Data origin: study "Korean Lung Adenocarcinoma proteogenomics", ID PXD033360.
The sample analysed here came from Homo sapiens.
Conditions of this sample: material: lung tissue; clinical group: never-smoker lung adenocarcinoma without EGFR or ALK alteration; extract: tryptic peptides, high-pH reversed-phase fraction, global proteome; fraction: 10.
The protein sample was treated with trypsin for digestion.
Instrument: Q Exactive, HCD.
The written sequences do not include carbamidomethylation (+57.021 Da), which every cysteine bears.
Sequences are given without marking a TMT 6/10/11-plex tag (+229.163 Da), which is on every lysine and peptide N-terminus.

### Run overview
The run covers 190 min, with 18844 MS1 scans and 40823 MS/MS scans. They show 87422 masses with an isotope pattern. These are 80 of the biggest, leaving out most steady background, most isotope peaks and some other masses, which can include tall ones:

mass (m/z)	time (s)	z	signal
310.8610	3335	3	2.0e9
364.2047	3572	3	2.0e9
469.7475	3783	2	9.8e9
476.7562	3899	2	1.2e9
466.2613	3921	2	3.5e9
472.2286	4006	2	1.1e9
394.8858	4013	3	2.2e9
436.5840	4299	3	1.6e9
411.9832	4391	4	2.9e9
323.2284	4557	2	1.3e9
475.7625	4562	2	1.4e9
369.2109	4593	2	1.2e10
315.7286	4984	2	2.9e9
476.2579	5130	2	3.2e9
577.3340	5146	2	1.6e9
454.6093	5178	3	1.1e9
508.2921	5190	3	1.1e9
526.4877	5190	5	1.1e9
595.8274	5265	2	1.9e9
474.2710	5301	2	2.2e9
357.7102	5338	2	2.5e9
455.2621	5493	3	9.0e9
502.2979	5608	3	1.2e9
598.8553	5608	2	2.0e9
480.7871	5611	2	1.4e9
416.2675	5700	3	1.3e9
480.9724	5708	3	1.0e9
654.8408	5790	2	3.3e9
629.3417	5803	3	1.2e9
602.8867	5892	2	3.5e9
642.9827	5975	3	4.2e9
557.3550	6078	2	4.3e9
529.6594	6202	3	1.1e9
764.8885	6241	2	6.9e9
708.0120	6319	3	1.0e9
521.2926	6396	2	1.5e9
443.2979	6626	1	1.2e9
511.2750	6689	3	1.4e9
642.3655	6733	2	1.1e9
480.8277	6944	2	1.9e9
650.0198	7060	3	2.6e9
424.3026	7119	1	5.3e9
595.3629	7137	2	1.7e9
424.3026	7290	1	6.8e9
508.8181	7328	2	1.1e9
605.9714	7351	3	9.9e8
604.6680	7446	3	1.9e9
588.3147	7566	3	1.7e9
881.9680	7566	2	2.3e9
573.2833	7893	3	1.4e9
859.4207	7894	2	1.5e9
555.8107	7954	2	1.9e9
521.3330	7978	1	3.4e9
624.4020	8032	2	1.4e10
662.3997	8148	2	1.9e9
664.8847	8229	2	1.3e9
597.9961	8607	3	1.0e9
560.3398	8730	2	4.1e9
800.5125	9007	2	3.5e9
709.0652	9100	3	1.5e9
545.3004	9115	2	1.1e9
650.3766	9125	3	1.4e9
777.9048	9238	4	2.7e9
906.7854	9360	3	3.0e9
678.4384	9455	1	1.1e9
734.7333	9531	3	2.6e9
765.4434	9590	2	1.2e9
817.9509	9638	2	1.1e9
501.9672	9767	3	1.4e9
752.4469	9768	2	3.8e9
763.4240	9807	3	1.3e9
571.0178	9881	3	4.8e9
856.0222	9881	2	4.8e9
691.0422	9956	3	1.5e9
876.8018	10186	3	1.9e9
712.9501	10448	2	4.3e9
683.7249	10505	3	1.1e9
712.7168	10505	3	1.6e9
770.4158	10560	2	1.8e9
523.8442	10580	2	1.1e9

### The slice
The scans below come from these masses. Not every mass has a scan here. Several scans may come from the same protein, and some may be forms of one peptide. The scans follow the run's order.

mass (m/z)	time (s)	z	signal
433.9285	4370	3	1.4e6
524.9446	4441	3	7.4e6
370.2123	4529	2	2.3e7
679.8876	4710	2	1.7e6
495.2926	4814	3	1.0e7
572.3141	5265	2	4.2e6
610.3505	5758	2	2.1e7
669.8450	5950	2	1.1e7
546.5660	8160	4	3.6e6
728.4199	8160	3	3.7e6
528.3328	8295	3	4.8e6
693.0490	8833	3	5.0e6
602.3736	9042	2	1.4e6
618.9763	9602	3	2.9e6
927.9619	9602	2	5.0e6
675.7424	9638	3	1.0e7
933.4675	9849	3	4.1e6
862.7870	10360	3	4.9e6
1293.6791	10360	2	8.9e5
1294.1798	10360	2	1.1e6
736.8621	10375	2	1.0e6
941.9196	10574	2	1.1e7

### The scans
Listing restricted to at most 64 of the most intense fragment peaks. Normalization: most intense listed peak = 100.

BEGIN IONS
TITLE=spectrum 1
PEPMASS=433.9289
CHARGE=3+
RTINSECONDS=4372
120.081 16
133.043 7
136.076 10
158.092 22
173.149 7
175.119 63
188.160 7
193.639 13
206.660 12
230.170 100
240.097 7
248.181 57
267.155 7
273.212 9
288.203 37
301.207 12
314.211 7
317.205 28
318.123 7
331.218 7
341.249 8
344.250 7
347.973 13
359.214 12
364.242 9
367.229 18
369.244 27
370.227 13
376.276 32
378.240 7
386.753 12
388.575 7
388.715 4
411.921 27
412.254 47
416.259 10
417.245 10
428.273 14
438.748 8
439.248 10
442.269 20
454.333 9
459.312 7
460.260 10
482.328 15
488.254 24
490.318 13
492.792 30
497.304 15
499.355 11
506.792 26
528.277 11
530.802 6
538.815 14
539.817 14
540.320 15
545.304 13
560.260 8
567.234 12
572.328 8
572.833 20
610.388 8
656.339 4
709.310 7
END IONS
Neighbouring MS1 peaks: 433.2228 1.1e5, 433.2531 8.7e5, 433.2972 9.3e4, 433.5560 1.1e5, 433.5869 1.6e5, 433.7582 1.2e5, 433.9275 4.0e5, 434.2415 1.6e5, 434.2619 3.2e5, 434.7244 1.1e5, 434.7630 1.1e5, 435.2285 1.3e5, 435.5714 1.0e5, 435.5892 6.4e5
Candidate: RLQQQELR - very strong
Source protein: Kinesin-like protein KIF2A (KIF2A, O00139)
Fragment ions: {"230.170": "intact tag", "175.119": "y1", "288.203": "y2", "506.792": "b6^2", "158.092": "y1-NH3", "442.269": "b5^2", "482.328": "b2-NH3", "545.304": "y4", "193.639": "b1^2", "499.355": "b2", "528.277": "y4-NH3", "417.245": "y3", "610.388": "b3-NH3", "314.211": "b3^2", "378.240": "b4^2", "656.339": "y5-NH3"}

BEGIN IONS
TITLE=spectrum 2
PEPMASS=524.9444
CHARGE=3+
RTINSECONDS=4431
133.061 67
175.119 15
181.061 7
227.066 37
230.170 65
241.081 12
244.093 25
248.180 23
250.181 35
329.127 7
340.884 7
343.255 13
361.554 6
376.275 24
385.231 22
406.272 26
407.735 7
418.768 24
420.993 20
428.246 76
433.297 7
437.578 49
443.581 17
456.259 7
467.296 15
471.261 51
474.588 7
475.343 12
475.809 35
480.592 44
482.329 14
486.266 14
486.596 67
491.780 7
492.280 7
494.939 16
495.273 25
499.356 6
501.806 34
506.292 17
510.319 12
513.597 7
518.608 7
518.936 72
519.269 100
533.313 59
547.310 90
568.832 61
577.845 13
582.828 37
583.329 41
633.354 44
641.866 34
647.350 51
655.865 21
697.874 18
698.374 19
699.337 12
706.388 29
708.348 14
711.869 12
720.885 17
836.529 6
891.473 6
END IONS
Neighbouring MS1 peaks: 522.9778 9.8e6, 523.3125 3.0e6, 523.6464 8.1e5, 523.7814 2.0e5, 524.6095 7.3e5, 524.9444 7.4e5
Candidate: LRPTRPCAEEN picked at isotope +1 - very strong
Source protein: Leucine zipper protein 1 (LUZP1, Q86V48)
Fragment ions: {"519.269": "parent-NH3^3 iso1", "547.310": "b7-NH3^2", "518.936": "parent-NH3^3", "133.061": "y1", "230.170": "intact tag", "647.350": "b9-NH3^2", "583.329": "b8-NH3^2 iso1", "582.828": "b8-NH3^2", "475.809": "b6^2", "250.181": "b2^2", "244.093": "y2-H2O", "418.768": "b5-NH3^2", "655.865": "b9^2", "467.296": "b6-NH3^2", "482.329": "b2-NH3", "343.255": "b1", "711.869": "b10-NH3^2", "518.608": "parent-H2O^3", "329.127": "internal-PCA", "499.356": "b2", "836.529": "b5-NH3"}

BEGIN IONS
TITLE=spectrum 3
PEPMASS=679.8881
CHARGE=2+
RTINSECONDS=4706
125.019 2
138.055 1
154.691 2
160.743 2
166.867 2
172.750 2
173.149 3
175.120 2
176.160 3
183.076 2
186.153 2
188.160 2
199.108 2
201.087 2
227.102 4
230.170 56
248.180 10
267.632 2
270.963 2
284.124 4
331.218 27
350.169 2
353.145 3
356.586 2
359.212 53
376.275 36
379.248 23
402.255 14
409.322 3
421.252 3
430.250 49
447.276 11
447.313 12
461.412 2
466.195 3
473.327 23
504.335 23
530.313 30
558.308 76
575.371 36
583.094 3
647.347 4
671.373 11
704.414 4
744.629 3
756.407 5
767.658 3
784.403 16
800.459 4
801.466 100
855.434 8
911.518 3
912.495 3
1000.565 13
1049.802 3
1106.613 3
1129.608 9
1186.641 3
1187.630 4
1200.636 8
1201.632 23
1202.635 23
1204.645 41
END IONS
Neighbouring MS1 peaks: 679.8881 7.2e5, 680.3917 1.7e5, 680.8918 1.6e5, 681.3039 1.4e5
Candidate: EAQPEAGAK - very strong
Source protein: Leukocyte receptor cluster member 9 (LENG9, Q96B70)
Fragment ions: {"801.466": "y6", "558.308": "b3", "230.170": "intact tag", "359.212": "b1", "430.250": "b2", "376.275": "y1", "575.371": "y4", "530.313": "a3", "331.218": "a1", "504.335": "y3", "784.403": "b5", "402.255": "a2", "1000.565": "y8", "447.313": "y2", "671.373": "parent-NH3^2", "855.434": "b6", "756.407": "a5", "704.414": "y5", "227.102": "internal-PE", "911.518": "y7-H2O", "912.495": "y7-NH3", "183.076": "internal-EA-H2O", "201.087": "internal-EA", "199.108": "internal-PE-CO"}

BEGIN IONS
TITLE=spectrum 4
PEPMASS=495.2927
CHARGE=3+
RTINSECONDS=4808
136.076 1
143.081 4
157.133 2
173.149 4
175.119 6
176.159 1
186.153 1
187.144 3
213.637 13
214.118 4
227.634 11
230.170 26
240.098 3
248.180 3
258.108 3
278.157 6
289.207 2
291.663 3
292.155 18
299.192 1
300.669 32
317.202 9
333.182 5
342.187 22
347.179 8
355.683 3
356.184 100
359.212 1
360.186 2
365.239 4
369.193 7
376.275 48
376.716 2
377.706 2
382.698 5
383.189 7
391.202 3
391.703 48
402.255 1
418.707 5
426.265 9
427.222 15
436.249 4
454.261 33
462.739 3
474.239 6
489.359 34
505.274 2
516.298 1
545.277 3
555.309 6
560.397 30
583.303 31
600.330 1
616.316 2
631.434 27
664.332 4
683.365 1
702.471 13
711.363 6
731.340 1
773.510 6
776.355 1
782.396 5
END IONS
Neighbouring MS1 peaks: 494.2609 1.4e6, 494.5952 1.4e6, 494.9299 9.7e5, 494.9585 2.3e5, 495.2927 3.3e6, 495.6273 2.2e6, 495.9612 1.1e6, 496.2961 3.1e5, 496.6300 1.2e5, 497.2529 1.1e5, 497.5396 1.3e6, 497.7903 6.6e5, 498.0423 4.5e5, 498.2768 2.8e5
Candidate: SHEQAAAALK - very strong
Source protein: Disks large homolog 1 (DLG1, Q12959) (or a close relative)
Fragment ions: {"356.184": "b4^2", "391.703": "b5^2", "376.275": "y1", "489.359": "y2", "454.261": "b2", "583.303": "b3", "560.397": "y3", "631.434": "y4", "230.170": "intact tag", "292.155": "b3^2", "427.222": "b6^2", "702.471": "y5", "227.634": "b2^2", "426.265": "a2", "317.202": "b1", "347.179": "b4-H2O^2", "383.189": "b5-NH3^2", "773.510": "y6", "711.363": "b4", "555.309": "a3", "418.707": "b6-NH3^2", "382.698": "b5-H2O^2", "782.396": "b5", "143.081": "internal-AA", "214.118": "internal-AAA", "436.249": "b2-H2O", "462.739": "b7^2", "240.098": "internal-EQ-H2O", "258.108": "internal-EQ", "289.207": "a1", "683.365": "a4"}

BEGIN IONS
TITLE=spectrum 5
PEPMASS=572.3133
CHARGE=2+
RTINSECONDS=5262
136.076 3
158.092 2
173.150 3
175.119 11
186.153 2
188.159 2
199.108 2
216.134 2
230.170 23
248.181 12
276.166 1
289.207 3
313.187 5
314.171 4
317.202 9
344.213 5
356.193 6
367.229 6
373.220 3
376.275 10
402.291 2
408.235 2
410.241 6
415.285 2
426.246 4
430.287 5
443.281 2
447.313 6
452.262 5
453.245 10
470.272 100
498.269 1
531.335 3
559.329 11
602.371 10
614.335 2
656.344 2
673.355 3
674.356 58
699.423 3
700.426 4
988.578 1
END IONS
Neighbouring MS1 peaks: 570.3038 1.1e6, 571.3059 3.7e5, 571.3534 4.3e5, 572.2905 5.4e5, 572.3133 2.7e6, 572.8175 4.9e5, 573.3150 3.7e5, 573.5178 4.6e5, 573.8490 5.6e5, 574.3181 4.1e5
Candidate: SLEDPPTR - very strong
Source protein: Leucine zipper protein 1 (LUZP1, Q86V48)
Fragment ions: {"470.272": "y4", "674.356": "b4", "230.170": "intact tag", "175.119": "y1", "559.329": "b3", "453.245": "y4-NH3", "317.202": "b1", "356.193": "y3-NH3", "452.262": "y4-H2O", "430.287": "b2", "289.207": "a1", "373.220": "y3", "531.335": "a3", "199.108": "internal-PT", "402.291": "a2", "158.092": "y1-NH3", "656.344": "b4-H2O", "276.166": "y2"}

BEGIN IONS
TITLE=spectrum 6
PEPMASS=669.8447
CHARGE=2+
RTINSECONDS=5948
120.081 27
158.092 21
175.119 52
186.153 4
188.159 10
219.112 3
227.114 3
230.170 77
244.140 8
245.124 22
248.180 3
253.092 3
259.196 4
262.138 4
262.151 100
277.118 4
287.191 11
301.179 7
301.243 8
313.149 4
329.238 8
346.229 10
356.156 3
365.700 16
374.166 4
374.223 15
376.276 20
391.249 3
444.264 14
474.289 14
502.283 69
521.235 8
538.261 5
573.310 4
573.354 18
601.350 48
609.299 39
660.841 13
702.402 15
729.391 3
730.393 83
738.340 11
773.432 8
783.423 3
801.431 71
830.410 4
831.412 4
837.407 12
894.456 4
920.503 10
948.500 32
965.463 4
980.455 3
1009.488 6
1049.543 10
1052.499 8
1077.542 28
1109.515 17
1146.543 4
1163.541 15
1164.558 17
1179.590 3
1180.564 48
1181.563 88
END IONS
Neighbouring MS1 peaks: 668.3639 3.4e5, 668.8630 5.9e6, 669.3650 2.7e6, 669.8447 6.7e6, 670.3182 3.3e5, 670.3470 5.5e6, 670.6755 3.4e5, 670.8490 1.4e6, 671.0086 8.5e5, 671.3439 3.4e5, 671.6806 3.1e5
Candidate: GSQVEAFESR - very strong
Source protein: Apolipoprotein B receptor (APOBR, Q0VD83)
Fragment ions: {"262.151": "y2", "730.393": "b5", "230.170": "intact tag", "801.431": "b6", "502.283": "b3", "175.119": "y1", "601.350": "b4", "609.299": "y5", "948.500": "b7", "1077.542": "b8", "120.081": "imm. F", "245.124": "y2-NH3", "158.092": "y1-NH3", "573.354": "a4", "374.223": "b2", "702.402": "a5", "474.289": "a3", "660.841": "parent-H2O^2", "837.407": "y7", "287.191": "b1", "738.340": "y6", "920.503": "a7", "346.229": "a2", "1049.543": "a8", "773.432": "a6", "244.140": "y2-H2O", "521.235": "y4-NH3", "1052.499": "y9", "538.261": "y4", "259.196": "a1", "277.118": "internal-FE", "965.463": "y8", "374.166": "y3-NH3", "219.112": "internal-AF", "783.423": "b6-H2O"}

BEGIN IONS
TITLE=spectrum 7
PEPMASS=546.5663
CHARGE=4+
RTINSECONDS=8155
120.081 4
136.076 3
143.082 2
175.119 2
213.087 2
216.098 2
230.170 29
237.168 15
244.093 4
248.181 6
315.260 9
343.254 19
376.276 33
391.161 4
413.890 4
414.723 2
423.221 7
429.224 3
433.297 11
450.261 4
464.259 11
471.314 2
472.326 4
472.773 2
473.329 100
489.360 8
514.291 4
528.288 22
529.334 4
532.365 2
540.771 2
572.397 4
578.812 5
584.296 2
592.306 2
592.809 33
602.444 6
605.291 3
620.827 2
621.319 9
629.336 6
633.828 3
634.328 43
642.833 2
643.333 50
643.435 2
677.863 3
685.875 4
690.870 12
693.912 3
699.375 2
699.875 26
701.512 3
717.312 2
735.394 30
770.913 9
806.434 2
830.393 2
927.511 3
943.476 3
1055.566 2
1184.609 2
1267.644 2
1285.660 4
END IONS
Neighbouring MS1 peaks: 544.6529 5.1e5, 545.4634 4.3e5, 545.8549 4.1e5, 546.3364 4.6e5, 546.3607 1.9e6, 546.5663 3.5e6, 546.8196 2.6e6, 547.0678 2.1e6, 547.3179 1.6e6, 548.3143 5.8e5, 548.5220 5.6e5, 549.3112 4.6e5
Candidate: RPEESVQETLAAAVPK - very strong
Source protein: Huntingtin (HTT, P42858)
Fragment ions: {"473.329": "y2", "643.333": "b9^2", "634.328": "b9-H2O^2", "376.276": "y1", "592.809": "b8^2", "735.394": "b11^2", "230.170": "intact tag", "699.875": "b10^2", "528.288": "b7^2", "237.168": "y2^2", "690.870": "b10-H2O^2", "464.259": "b6^2", "770.913": "b12^2", "572.397": "y3", "1285.660": "b9", "927.511": "b6", "1184.609": "b8", "414.723": "b5^2", "143.082": "internal-AA", "806.434": "b13^2", "1267.644": "b9-H2O", "643.435": "y4", "1055.566": "b7", "584.296": "b8-NH3^2"}

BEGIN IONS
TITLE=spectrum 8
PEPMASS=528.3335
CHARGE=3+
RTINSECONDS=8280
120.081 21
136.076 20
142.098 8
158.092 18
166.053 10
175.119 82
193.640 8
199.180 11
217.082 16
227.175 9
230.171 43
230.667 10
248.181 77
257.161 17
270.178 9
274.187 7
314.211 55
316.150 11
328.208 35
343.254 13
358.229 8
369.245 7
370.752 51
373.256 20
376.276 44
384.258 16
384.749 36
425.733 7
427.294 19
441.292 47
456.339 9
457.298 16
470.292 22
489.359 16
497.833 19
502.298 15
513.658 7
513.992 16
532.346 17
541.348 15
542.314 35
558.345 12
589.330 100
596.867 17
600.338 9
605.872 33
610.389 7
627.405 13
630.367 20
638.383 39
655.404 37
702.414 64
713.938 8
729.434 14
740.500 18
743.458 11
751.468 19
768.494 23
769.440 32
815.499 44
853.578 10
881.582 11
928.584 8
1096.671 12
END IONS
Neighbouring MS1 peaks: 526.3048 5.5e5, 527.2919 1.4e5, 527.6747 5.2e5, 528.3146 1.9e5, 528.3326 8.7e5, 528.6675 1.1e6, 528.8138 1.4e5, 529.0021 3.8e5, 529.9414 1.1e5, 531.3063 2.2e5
Candidate: RTPAILISEVVR - very strong
Source protein: Huntingtin (HTT, P42858)
Fragment ions: {"589.330": "y5", "175.119": "y1", "702.414": "y6", "441.292": "b6^2", "815.499": "y7", "230.171": "intact tag", "638.383": "b4-NH3", "655.404": "b4", "384.749": "b5^2", "328.208": "b4^2", "605.872": "b9^2", "768.494": "b5", "470.292": "b2-NH3", "373.256": "y3", "427.294": "internal-ILIS", "751.468": "b5-NH3", "497.833": "b7^2", "158.092": "y1-NH3", "740.500": "a5", "257.161": "y2-NH3", "532.346": "b8-H2O^2", "596.867": "b9-H2O^2", "217.082": "internal-SE", "502.298": "y4", "541.348": "b8^2", "1096.671": "y10", "316.150": "internal-SEV", "881.582": "b6", "199.180": "internal-IL-CO", "853.578": "a6", "227.175": "internal-IL", "928.584": "y8", "193.640": "b1^2", "274.187": "y2"}

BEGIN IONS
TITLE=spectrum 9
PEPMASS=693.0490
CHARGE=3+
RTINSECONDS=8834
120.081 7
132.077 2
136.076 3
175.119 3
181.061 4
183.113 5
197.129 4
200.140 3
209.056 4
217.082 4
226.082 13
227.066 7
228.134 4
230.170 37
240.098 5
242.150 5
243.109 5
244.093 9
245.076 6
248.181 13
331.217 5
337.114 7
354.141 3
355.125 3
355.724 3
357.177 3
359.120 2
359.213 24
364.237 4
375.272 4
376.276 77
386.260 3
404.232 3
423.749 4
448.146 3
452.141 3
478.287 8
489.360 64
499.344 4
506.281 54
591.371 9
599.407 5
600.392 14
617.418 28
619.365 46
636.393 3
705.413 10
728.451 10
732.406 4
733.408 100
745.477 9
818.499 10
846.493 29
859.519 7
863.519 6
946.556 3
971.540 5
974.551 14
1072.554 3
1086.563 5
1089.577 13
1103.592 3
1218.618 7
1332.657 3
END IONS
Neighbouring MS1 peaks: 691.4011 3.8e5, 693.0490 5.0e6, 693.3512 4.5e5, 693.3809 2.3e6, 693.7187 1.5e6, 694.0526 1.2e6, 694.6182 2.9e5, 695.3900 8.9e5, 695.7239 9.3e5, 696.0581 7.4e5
Candidate: EFLNLQDENQQLK - very strong
Source protein: RUN and FYVE domain-containing protein 2 (RUFY2, Q8WXA3)
Fragment ions: {"733.408": "b4", "376.276": "y1", "489.360": "y2", "506.281": "b2", "619.365": "b3", "230.170": "intact tag", "846.493": "b5", "617.418": "y3", "359.213": "b1", "600.392": "y3-NH3", "974.551": "b6", "1089.577": "b7", "728.451": "y4-NH3", "705.413": "a4", "818.499": "a5", "591.371": "a3", "244.093": "internal-QD", "745.477": "y4", "478.287": "a2", "227.066": "internal-DE-H2O", "120.081": "imm. F", "1218.618": "b8", "859.519": "y5", "245.076": "internal-DE", "1086.563": "y7-NH3", "243.109": "internal-NQ", "971.540": "y6-NH3", "242.150": "internal-LQ", "331.217": "a1", "599.407": "y3-H2O", "217.082": "internal-DE-CO", "228.134": "internal-LN", "1103.592": "y7", "200.140": "internal-LN-CO", "357.177": "internal-LQD", "1072.554": "b7-NH3", "1332.657": "b9", "946.556": "a6", "359.120": "internal-DEN"}

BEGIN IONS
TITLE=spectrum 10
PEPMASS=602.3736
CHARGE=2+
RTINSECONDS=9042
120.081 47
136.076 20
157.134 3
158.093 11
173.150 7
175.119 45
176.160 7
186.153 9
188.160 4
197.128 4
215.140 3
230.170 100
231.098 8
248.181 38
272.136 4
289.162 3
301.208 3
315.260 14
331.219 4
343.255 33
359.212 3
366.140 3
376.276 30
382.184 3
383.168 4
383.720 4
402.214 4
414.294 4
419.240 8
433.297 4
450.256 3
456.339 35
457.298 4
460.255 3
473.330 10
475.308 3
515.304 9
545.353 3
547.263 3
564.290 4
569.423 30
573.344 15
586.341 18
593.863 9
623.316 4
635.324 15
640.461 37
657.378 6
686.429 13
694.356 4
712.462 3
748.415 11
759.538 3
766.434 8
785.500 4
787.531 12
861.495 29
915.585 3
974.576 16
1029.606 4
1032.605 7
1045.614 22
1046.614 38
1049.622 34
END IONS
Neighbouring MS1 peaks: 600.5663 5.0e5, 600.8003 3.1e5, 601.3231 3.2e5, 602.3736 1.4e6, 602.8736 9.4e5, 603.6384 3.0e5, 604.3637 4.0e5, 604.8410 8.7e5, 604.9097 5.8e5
Candidate: LLIAFQNR - very strong
Source protein: E3 SUMO-protein ligase CBX4 (CBX4, O00257)
Fragment ions: {"230.170": "intact tag", "120.081": "imm. F", "175.119": "y1", "640.461": "b4", "456.339": "b2", "343.255": "b1", "569.423": "b3", "861.495": "y7", "635.324": "y5", "315.260": "a1", "787.531": "b5", "748.415": "y6", "158.093": "y1-NH3", "593.863": "parent-NH3^2", "272.136": "y2-NH3", "564.290": "y4", "915.585": "b6", "547.263": "y4-NH3", "759.538": "a5", "289.162": "y2", "460.255": "internal-IAFQ"}

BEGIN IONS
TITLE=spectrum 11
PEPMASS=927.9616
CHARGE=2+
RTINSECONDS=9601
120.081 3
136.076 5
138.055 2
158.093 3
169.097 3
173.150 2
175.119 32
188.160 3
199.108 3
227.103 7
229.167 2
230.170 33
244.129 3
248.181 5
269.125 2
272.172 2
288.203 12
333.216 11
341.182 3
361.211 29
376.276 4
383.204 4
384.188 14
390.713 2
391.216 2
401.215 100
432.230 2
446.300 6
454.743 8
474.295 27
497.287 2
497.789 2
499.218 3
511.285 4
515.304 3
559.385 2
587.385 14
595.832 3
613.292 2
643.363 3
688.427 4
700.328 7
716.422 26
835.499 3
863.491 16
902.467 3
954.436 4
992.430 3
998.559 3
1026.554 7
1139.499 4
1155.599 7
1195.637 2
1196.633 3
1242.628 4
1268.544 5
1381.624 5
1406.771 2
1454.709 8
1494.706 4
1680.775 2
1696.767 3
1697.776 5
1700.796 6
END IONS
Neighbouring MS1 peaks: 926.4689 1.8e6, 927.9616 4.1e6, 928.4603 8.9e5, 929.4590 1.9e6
Candidate: MLIEFYESPDPER - very strong
Source protein: 1-acyl-sn-glycerol-3-phosphate acyltransferase epsilon (AGPAT5, Q9NUQ2)
Fragment ions: {"401.215": "y3", "230.170": "intact tag", "175.119": "y1", "361.211": "b1", "474.295": "b2", "716.422": "b4", "863.491": "b5", "587.385": "b3", "384.188": "y3-NH3", "333.216": "a1", "1454.709": "b10", "700.328": "y6", "227.103": "internal-PE", "1155.599": "b7", "1026.554": "b6", "446.300": "a2", "1381.624": "y11", "136.076": "imm. Y", "1268.544": "y10", "1139.499": "y9", "1242.628": "b8", "383.204": "y3-H2O", "1494.706": "y12", "688.427": "a4", "120.081": "imm. F", "835.499": "a5", "158.093": "y1-NH3", "199.108": "internal-PE-CO", "998.559": "a6", "992.430": "y8", "499.218": "y4-NH3", "559.385": "a3", "613.292": "y5"}

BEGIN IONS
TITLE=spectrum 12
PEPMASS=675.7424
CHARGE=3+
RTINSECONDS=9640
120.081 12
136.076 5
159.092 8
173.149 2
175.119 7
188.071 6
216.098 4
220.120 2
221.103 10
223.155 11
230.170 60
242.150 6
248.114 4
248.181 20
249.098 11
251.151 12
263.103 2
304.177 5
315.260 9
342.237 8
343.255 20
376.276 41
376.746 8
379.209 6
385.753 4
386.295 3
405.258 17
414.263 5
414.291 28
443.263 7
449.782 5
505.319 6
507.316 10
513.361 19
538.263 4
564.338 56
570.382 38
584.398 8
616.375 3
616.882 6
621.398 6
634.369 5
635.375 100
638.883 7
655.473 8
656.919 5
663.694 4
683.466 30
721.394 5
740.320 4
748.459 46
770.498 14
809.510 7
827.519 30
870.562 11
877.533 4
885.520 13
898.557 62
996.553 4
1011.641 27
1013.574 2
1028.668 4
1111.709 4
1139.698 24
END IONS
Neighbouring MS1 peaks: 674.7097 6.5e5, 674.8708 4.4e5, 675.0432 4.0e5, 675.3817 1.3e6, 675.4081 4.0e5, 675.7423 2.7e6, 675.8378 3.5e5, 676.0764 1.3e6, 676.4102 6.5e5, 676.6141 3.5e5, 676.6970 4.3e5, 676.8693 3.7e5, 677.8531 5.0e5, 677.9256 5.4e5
Candidate: unknown

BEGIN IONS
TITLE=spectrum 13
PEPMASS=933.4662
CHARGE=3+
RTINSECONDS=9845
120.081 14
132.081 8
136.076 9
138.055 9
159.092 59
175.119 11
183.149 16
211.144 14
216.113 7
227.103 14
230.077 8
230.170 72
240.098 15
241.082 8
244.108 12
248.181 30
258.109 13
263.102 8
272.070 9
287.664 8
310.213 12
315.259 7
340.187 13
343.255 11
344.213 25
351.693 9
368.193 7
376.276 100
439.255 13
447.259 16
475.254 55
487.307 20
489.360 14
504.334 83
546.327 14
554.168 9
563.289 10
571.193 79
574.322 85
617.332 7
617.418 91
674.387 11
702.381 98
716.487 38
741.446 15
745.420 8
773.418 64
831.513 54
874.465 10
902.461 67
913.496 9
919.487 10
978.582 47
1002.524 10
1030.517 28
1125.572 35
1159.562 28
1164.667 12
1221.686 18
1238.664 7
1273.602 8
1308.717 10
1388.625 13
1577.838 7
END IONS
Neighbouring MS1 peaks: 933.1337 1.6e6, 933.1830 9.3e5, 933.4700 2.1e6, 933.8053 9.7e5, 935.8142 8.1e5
Candidate: NMVQAEQENDTSGWFDVLQK picked at isotope +1 - very strong
Source protein: Huntingtin (HTT, P42858)
Fragment ions: {"376.276": "y1", "702.381": "b4", "617.418": "y3", "574.322": "b3", "504.334": "y2", "230.170": "intact tag", "902.461": "b6", "773.418": "b5", "159.092": "imm. W", "475.254": "b2", "831.513": "y5", "978.582": "y6", "716.487": "y4", "1159.562": "b8", "1030.517": "b7", "344.213": "b1", "487.307": "y2-NH3", "1221.686": "y8", "447.259": "a2", "240.098": "internal-EQ-H2O", "120.081": "imm. F", "546.327": "a3", "1388.625": "b10", "258.109": "internal-EQ", "244.108": "internal-GW", "1164.667": "y7", "674.387": "a4", "1308.717": "y9", "874.465": "a6", "1002.524": "a7", "745.420": "a5", "263.102": "internal-FD", "230.077": "internal-ND", "1273.602": "b9", "216.113": "internal-GW-CO"}

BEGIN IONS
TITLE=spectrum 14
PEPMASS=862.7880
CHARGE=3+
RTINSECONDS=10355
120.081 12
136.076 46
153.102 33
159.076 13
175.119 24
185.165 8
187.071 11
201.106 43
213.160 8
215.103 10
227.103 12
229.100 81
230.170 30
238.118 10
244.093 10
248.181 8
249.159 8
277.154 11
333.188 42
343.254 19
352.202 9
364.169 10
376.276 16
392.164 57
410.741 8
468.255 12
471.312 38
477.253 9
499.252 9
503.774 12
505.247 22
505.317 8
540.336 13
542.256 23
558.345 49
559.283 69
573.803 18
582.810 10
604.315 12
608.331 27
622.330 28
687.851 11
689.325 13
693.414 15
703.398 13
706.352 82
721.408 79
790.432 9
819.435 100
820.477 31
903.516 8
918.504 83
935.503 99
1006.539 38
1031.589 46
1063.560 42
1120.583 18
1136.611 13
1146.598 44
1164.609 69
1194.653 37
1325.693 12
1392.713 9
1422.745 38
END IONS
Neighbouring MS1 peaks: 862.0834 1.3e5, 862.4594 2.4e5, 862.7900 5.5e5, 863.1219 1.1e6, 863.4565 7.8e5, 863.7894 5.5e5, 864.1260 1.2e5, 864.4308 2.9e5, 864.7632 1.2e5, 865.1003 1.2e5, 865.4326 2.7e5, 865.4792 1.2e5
Candidate: LQSYVDAGTPMYLVIFPEGTR - very strong
Source protein: 1-acyl-sn-glycerol-3-phosphate acyltransferase epsilon (AGPAT5, Q9NUQ2)
Fragment ions: {"819.435": "y7", "935.503": "b6", "918.504": "y8", "706.352": "y6", "229.100": "internal-PM", "721.408": "b4", "559.283": "y5", "1164.609": "b9", "392.164": "internal-PMY", "558.345": "b3", "1031.589": "y9", "136.076": "imm. Y", "1146.598": "b9-H2O", "201.106": "internal-PM-CO", "333.188": "y3", "1063.560": "b8", "471.312": "b2", "1422.745": "y12", "1006.539": "b7", "1194.653": "y10", "820.477": "b5", "230.170": "intact tag", "175.119": "y1", "542.256": "y5-NH3", "505.247": "internal-PMYL", "343.254": "b1", "693.414": "a4", "689.325": "y6-NH3", "540.336": "b3-H2O", "1136.611": "a9", "703.398": "b4-H2O", "159.076": "internal-GT", "227.103": "internal-PE", "1325.693": "y11", "120.081": "imm. F", "604.315": "internal-PMYLV", "277.154": "internal-YL", "187.071": "internal-DA", "244.093": "internal-DAG", "215.103": "internal-VD", "1392.713": "b11", "213.160": "internal-LV", "249.159": "internal-YL-CO", "185.165": "internal-LV-CO"}

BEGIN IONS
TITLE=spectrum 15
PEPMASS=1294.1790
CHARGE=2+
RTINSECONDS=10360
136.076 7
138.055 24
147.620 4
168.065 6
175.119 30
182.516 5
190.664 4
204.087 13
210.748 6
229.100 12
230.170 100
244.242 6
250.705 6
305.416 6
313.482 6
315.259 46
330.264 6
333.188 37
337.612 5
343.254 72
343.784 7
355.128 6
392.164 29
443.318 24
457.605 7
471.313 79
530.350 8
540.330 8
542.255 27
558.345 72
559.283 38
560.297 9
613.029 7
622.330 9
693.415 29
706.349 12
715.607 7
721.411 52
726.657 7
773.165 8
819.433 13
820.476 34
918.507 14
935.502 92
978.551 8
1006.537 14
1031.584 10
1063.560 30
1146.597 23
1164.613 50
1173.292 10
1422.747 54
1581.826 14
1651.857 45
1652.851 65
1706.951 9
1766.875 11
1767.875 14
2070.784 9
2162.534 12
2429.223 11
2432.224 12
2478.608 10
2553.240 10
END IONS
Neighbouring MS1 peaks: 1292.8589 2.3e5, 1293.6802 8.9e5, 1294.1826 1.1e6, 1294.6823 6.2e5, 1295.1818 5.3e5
Candidate: LQSYVDAGTPMYLVIFPEGTR picked at isotope +1 - very strong
Source protein: 1-acyl-sn-glycerol-3-phosphate acyltransferase epsilon (AGPAT5, Q9NUQ2)
Fragment ions: {"230.170": "intact tag", "935.502": "b6", "471.313": "b2", "343.254": "b1", "558.345": "b3", "1652.851": "y15 iso1", "1422.747": "y12", "721.411": "b4", "1164.613": "b9", "315.259": "a1", "1651.857": "y15", "559.283": "y5", "333.188": "y3", "820.476": "b5", "1063.560": "b8", "175.119": "y1", "392.164": "internal-PMY", "693.415": "a4", "542.255": "y5-NH3", "443.318": "a2", "1146.597": "b9-H2O", "1767.875": "y16 iso1", "1006.537": "b7", "918.507": "y8", "819.433": "y7", "229.100": "internal-PM", "706.349": "y6", "1766.875": "y16", "1031.584": "y9", "530.350": "a3", "978.551": "a7", "540.330": "b3-H2O", "136.076": "imm. Y"}

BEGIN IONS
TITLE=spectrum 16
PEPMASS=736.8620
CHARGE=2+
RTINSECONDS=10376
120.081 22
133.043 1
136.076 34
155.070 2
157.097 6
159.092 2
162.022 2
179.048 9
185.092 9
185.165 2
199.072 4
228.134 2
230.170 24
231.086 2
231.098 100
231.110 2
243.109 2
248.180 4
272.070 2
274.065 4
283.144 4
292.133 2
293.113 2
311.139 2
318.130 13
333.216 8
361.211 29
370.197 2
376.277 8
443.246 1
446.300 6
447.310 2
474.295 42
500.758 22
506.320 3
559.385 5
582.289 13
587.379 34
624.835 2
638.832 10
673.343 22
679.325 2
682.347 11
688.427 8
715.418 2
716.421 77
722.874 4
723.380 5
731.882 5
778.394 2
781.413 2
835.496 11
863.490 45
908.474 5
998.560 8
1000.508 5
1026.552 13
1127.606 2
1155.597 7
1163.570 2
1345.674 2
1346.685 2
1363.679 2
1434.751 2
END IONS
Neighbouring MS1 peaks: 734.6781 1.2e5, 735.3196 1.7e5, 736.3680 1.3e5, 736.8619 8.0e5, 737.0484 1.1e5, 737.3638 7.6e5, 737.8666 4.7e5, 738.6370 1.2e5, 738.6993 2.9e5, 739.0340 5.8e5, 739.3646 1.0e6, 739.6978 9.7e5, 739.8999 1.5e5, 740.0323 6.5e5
Relative to scan 11, the neutral mass is about 382.20 Da lighter. Shared peaks include scan 11's b1, b2, b3, b4, b5, b6 and b7. Moved by the same mass: that scan's y5 to 231.098 (y2 here), y6 to 318.130 (y3 here).
Candidate: MLIEFYESPD - very strong
Source protein: 1-acyl-sn-glycerol-3-phosphate acyltransferase epsilon (AGPAT5, Q9NUQ2)
Fragment ions: {"231.098": "y2", "716.421": "b4", "863.490": "b5", "474.295": "b2", "587.379": "b3", "136.076": "imm. Y", "361.211": "b1", "230.170": "intact tag", "120.081": "imm. F", "1026.552": "b6", "318.130": "y3", "835.496": "a5", "185.092": "internal-SP", "333.216": "a1", "998.560": "a6", "688.427": "a4", "1155.597": "b7", "157.097": "internal-SP-CO", "446.300": "a2", "559.385": "a3", "283.144": "internal-FY-CO", "1127.606": "a7", "293.113": "internal-YE", "311.139": "internal-FY"}

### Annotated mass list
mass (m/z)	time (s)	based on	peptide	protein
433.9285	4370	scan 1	RLQQQELR	KIF2A
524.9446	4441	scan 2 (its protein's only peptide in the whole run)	LRPTRPCAEEN picked at isotope +1	LUZP1 (rests on one peptide)
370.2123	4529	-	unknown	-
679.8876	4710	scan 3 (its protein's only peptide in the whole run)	EAQPEAGAK	LENG9 (rests on one peptide)
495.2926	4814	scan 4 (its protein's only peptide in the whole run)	SHEQAAAALK	DLG1 (or a close relative) (rests on one peptide)
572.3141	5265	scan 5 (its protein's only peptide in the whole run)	SLEDPPTR	LUZP1 (rests on one peptide)
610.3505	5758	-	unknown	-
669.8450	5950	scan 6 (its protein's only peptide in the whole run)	GSQVEAFESR	APOBR (rests on one peptide)
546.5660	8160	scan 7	RPEESVQETLAAAVPK	HTT
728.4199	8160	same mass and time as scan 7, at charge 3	RPEESVQETLAAAVPK	HTT
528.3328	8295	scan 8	RTPAILISEVVR	HTT
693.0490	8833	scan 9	EFLNLQDENQQLK	RUFY2
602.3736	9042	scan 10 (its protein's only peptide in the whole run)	LLIAFQNR	CBX4 (rests on one peptide)
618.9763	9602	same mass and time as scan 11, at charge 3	MLIEFYESPDPER	AGPAT5
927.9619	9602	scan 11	MLIEFYESPDPER	AGPAT5
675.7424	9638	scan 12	unknown	-
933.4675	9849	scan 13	NMVQAEQENDTSGWFDVLQK picked at isotope +1	HTT
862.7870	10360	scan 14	LQSYVDAGTPMYLVIFPEGTR	AGPAT5
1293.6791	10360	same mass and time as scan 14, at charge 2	LQSYVDAGTPMYLVIFPEGTR	AGPAT5
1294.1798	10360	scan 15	LQSYVDAGTPMYLVIFPEGTR picked at isotope +1	AGPAT5
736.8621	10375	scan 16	MLIEFYESPD	AGPAT5
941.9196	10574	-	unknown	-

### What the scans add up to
- Scans 2 and 5: 2 peptides of Leucine zipper protein 1 (LUZP1, Q86V48). These scans cover residues 932-939 and 1066-1076 of its 1076 residues.
- Scans 7, 8 and 13: 3 peptides of Huntingtin (HTT, P42858). These scans cover residues 219-234, 1377-1396 and 2691-2702 of its 3142 residues.
- Scans 11, 14, 15 and 16: 3 peptides of 1-acyl-sn-glycerol-3-phosphate acyltransferase epsilon (AGPAT5, Q9NUQ2). These scans cover residues 156-176 and 291-303 of its 364 residues.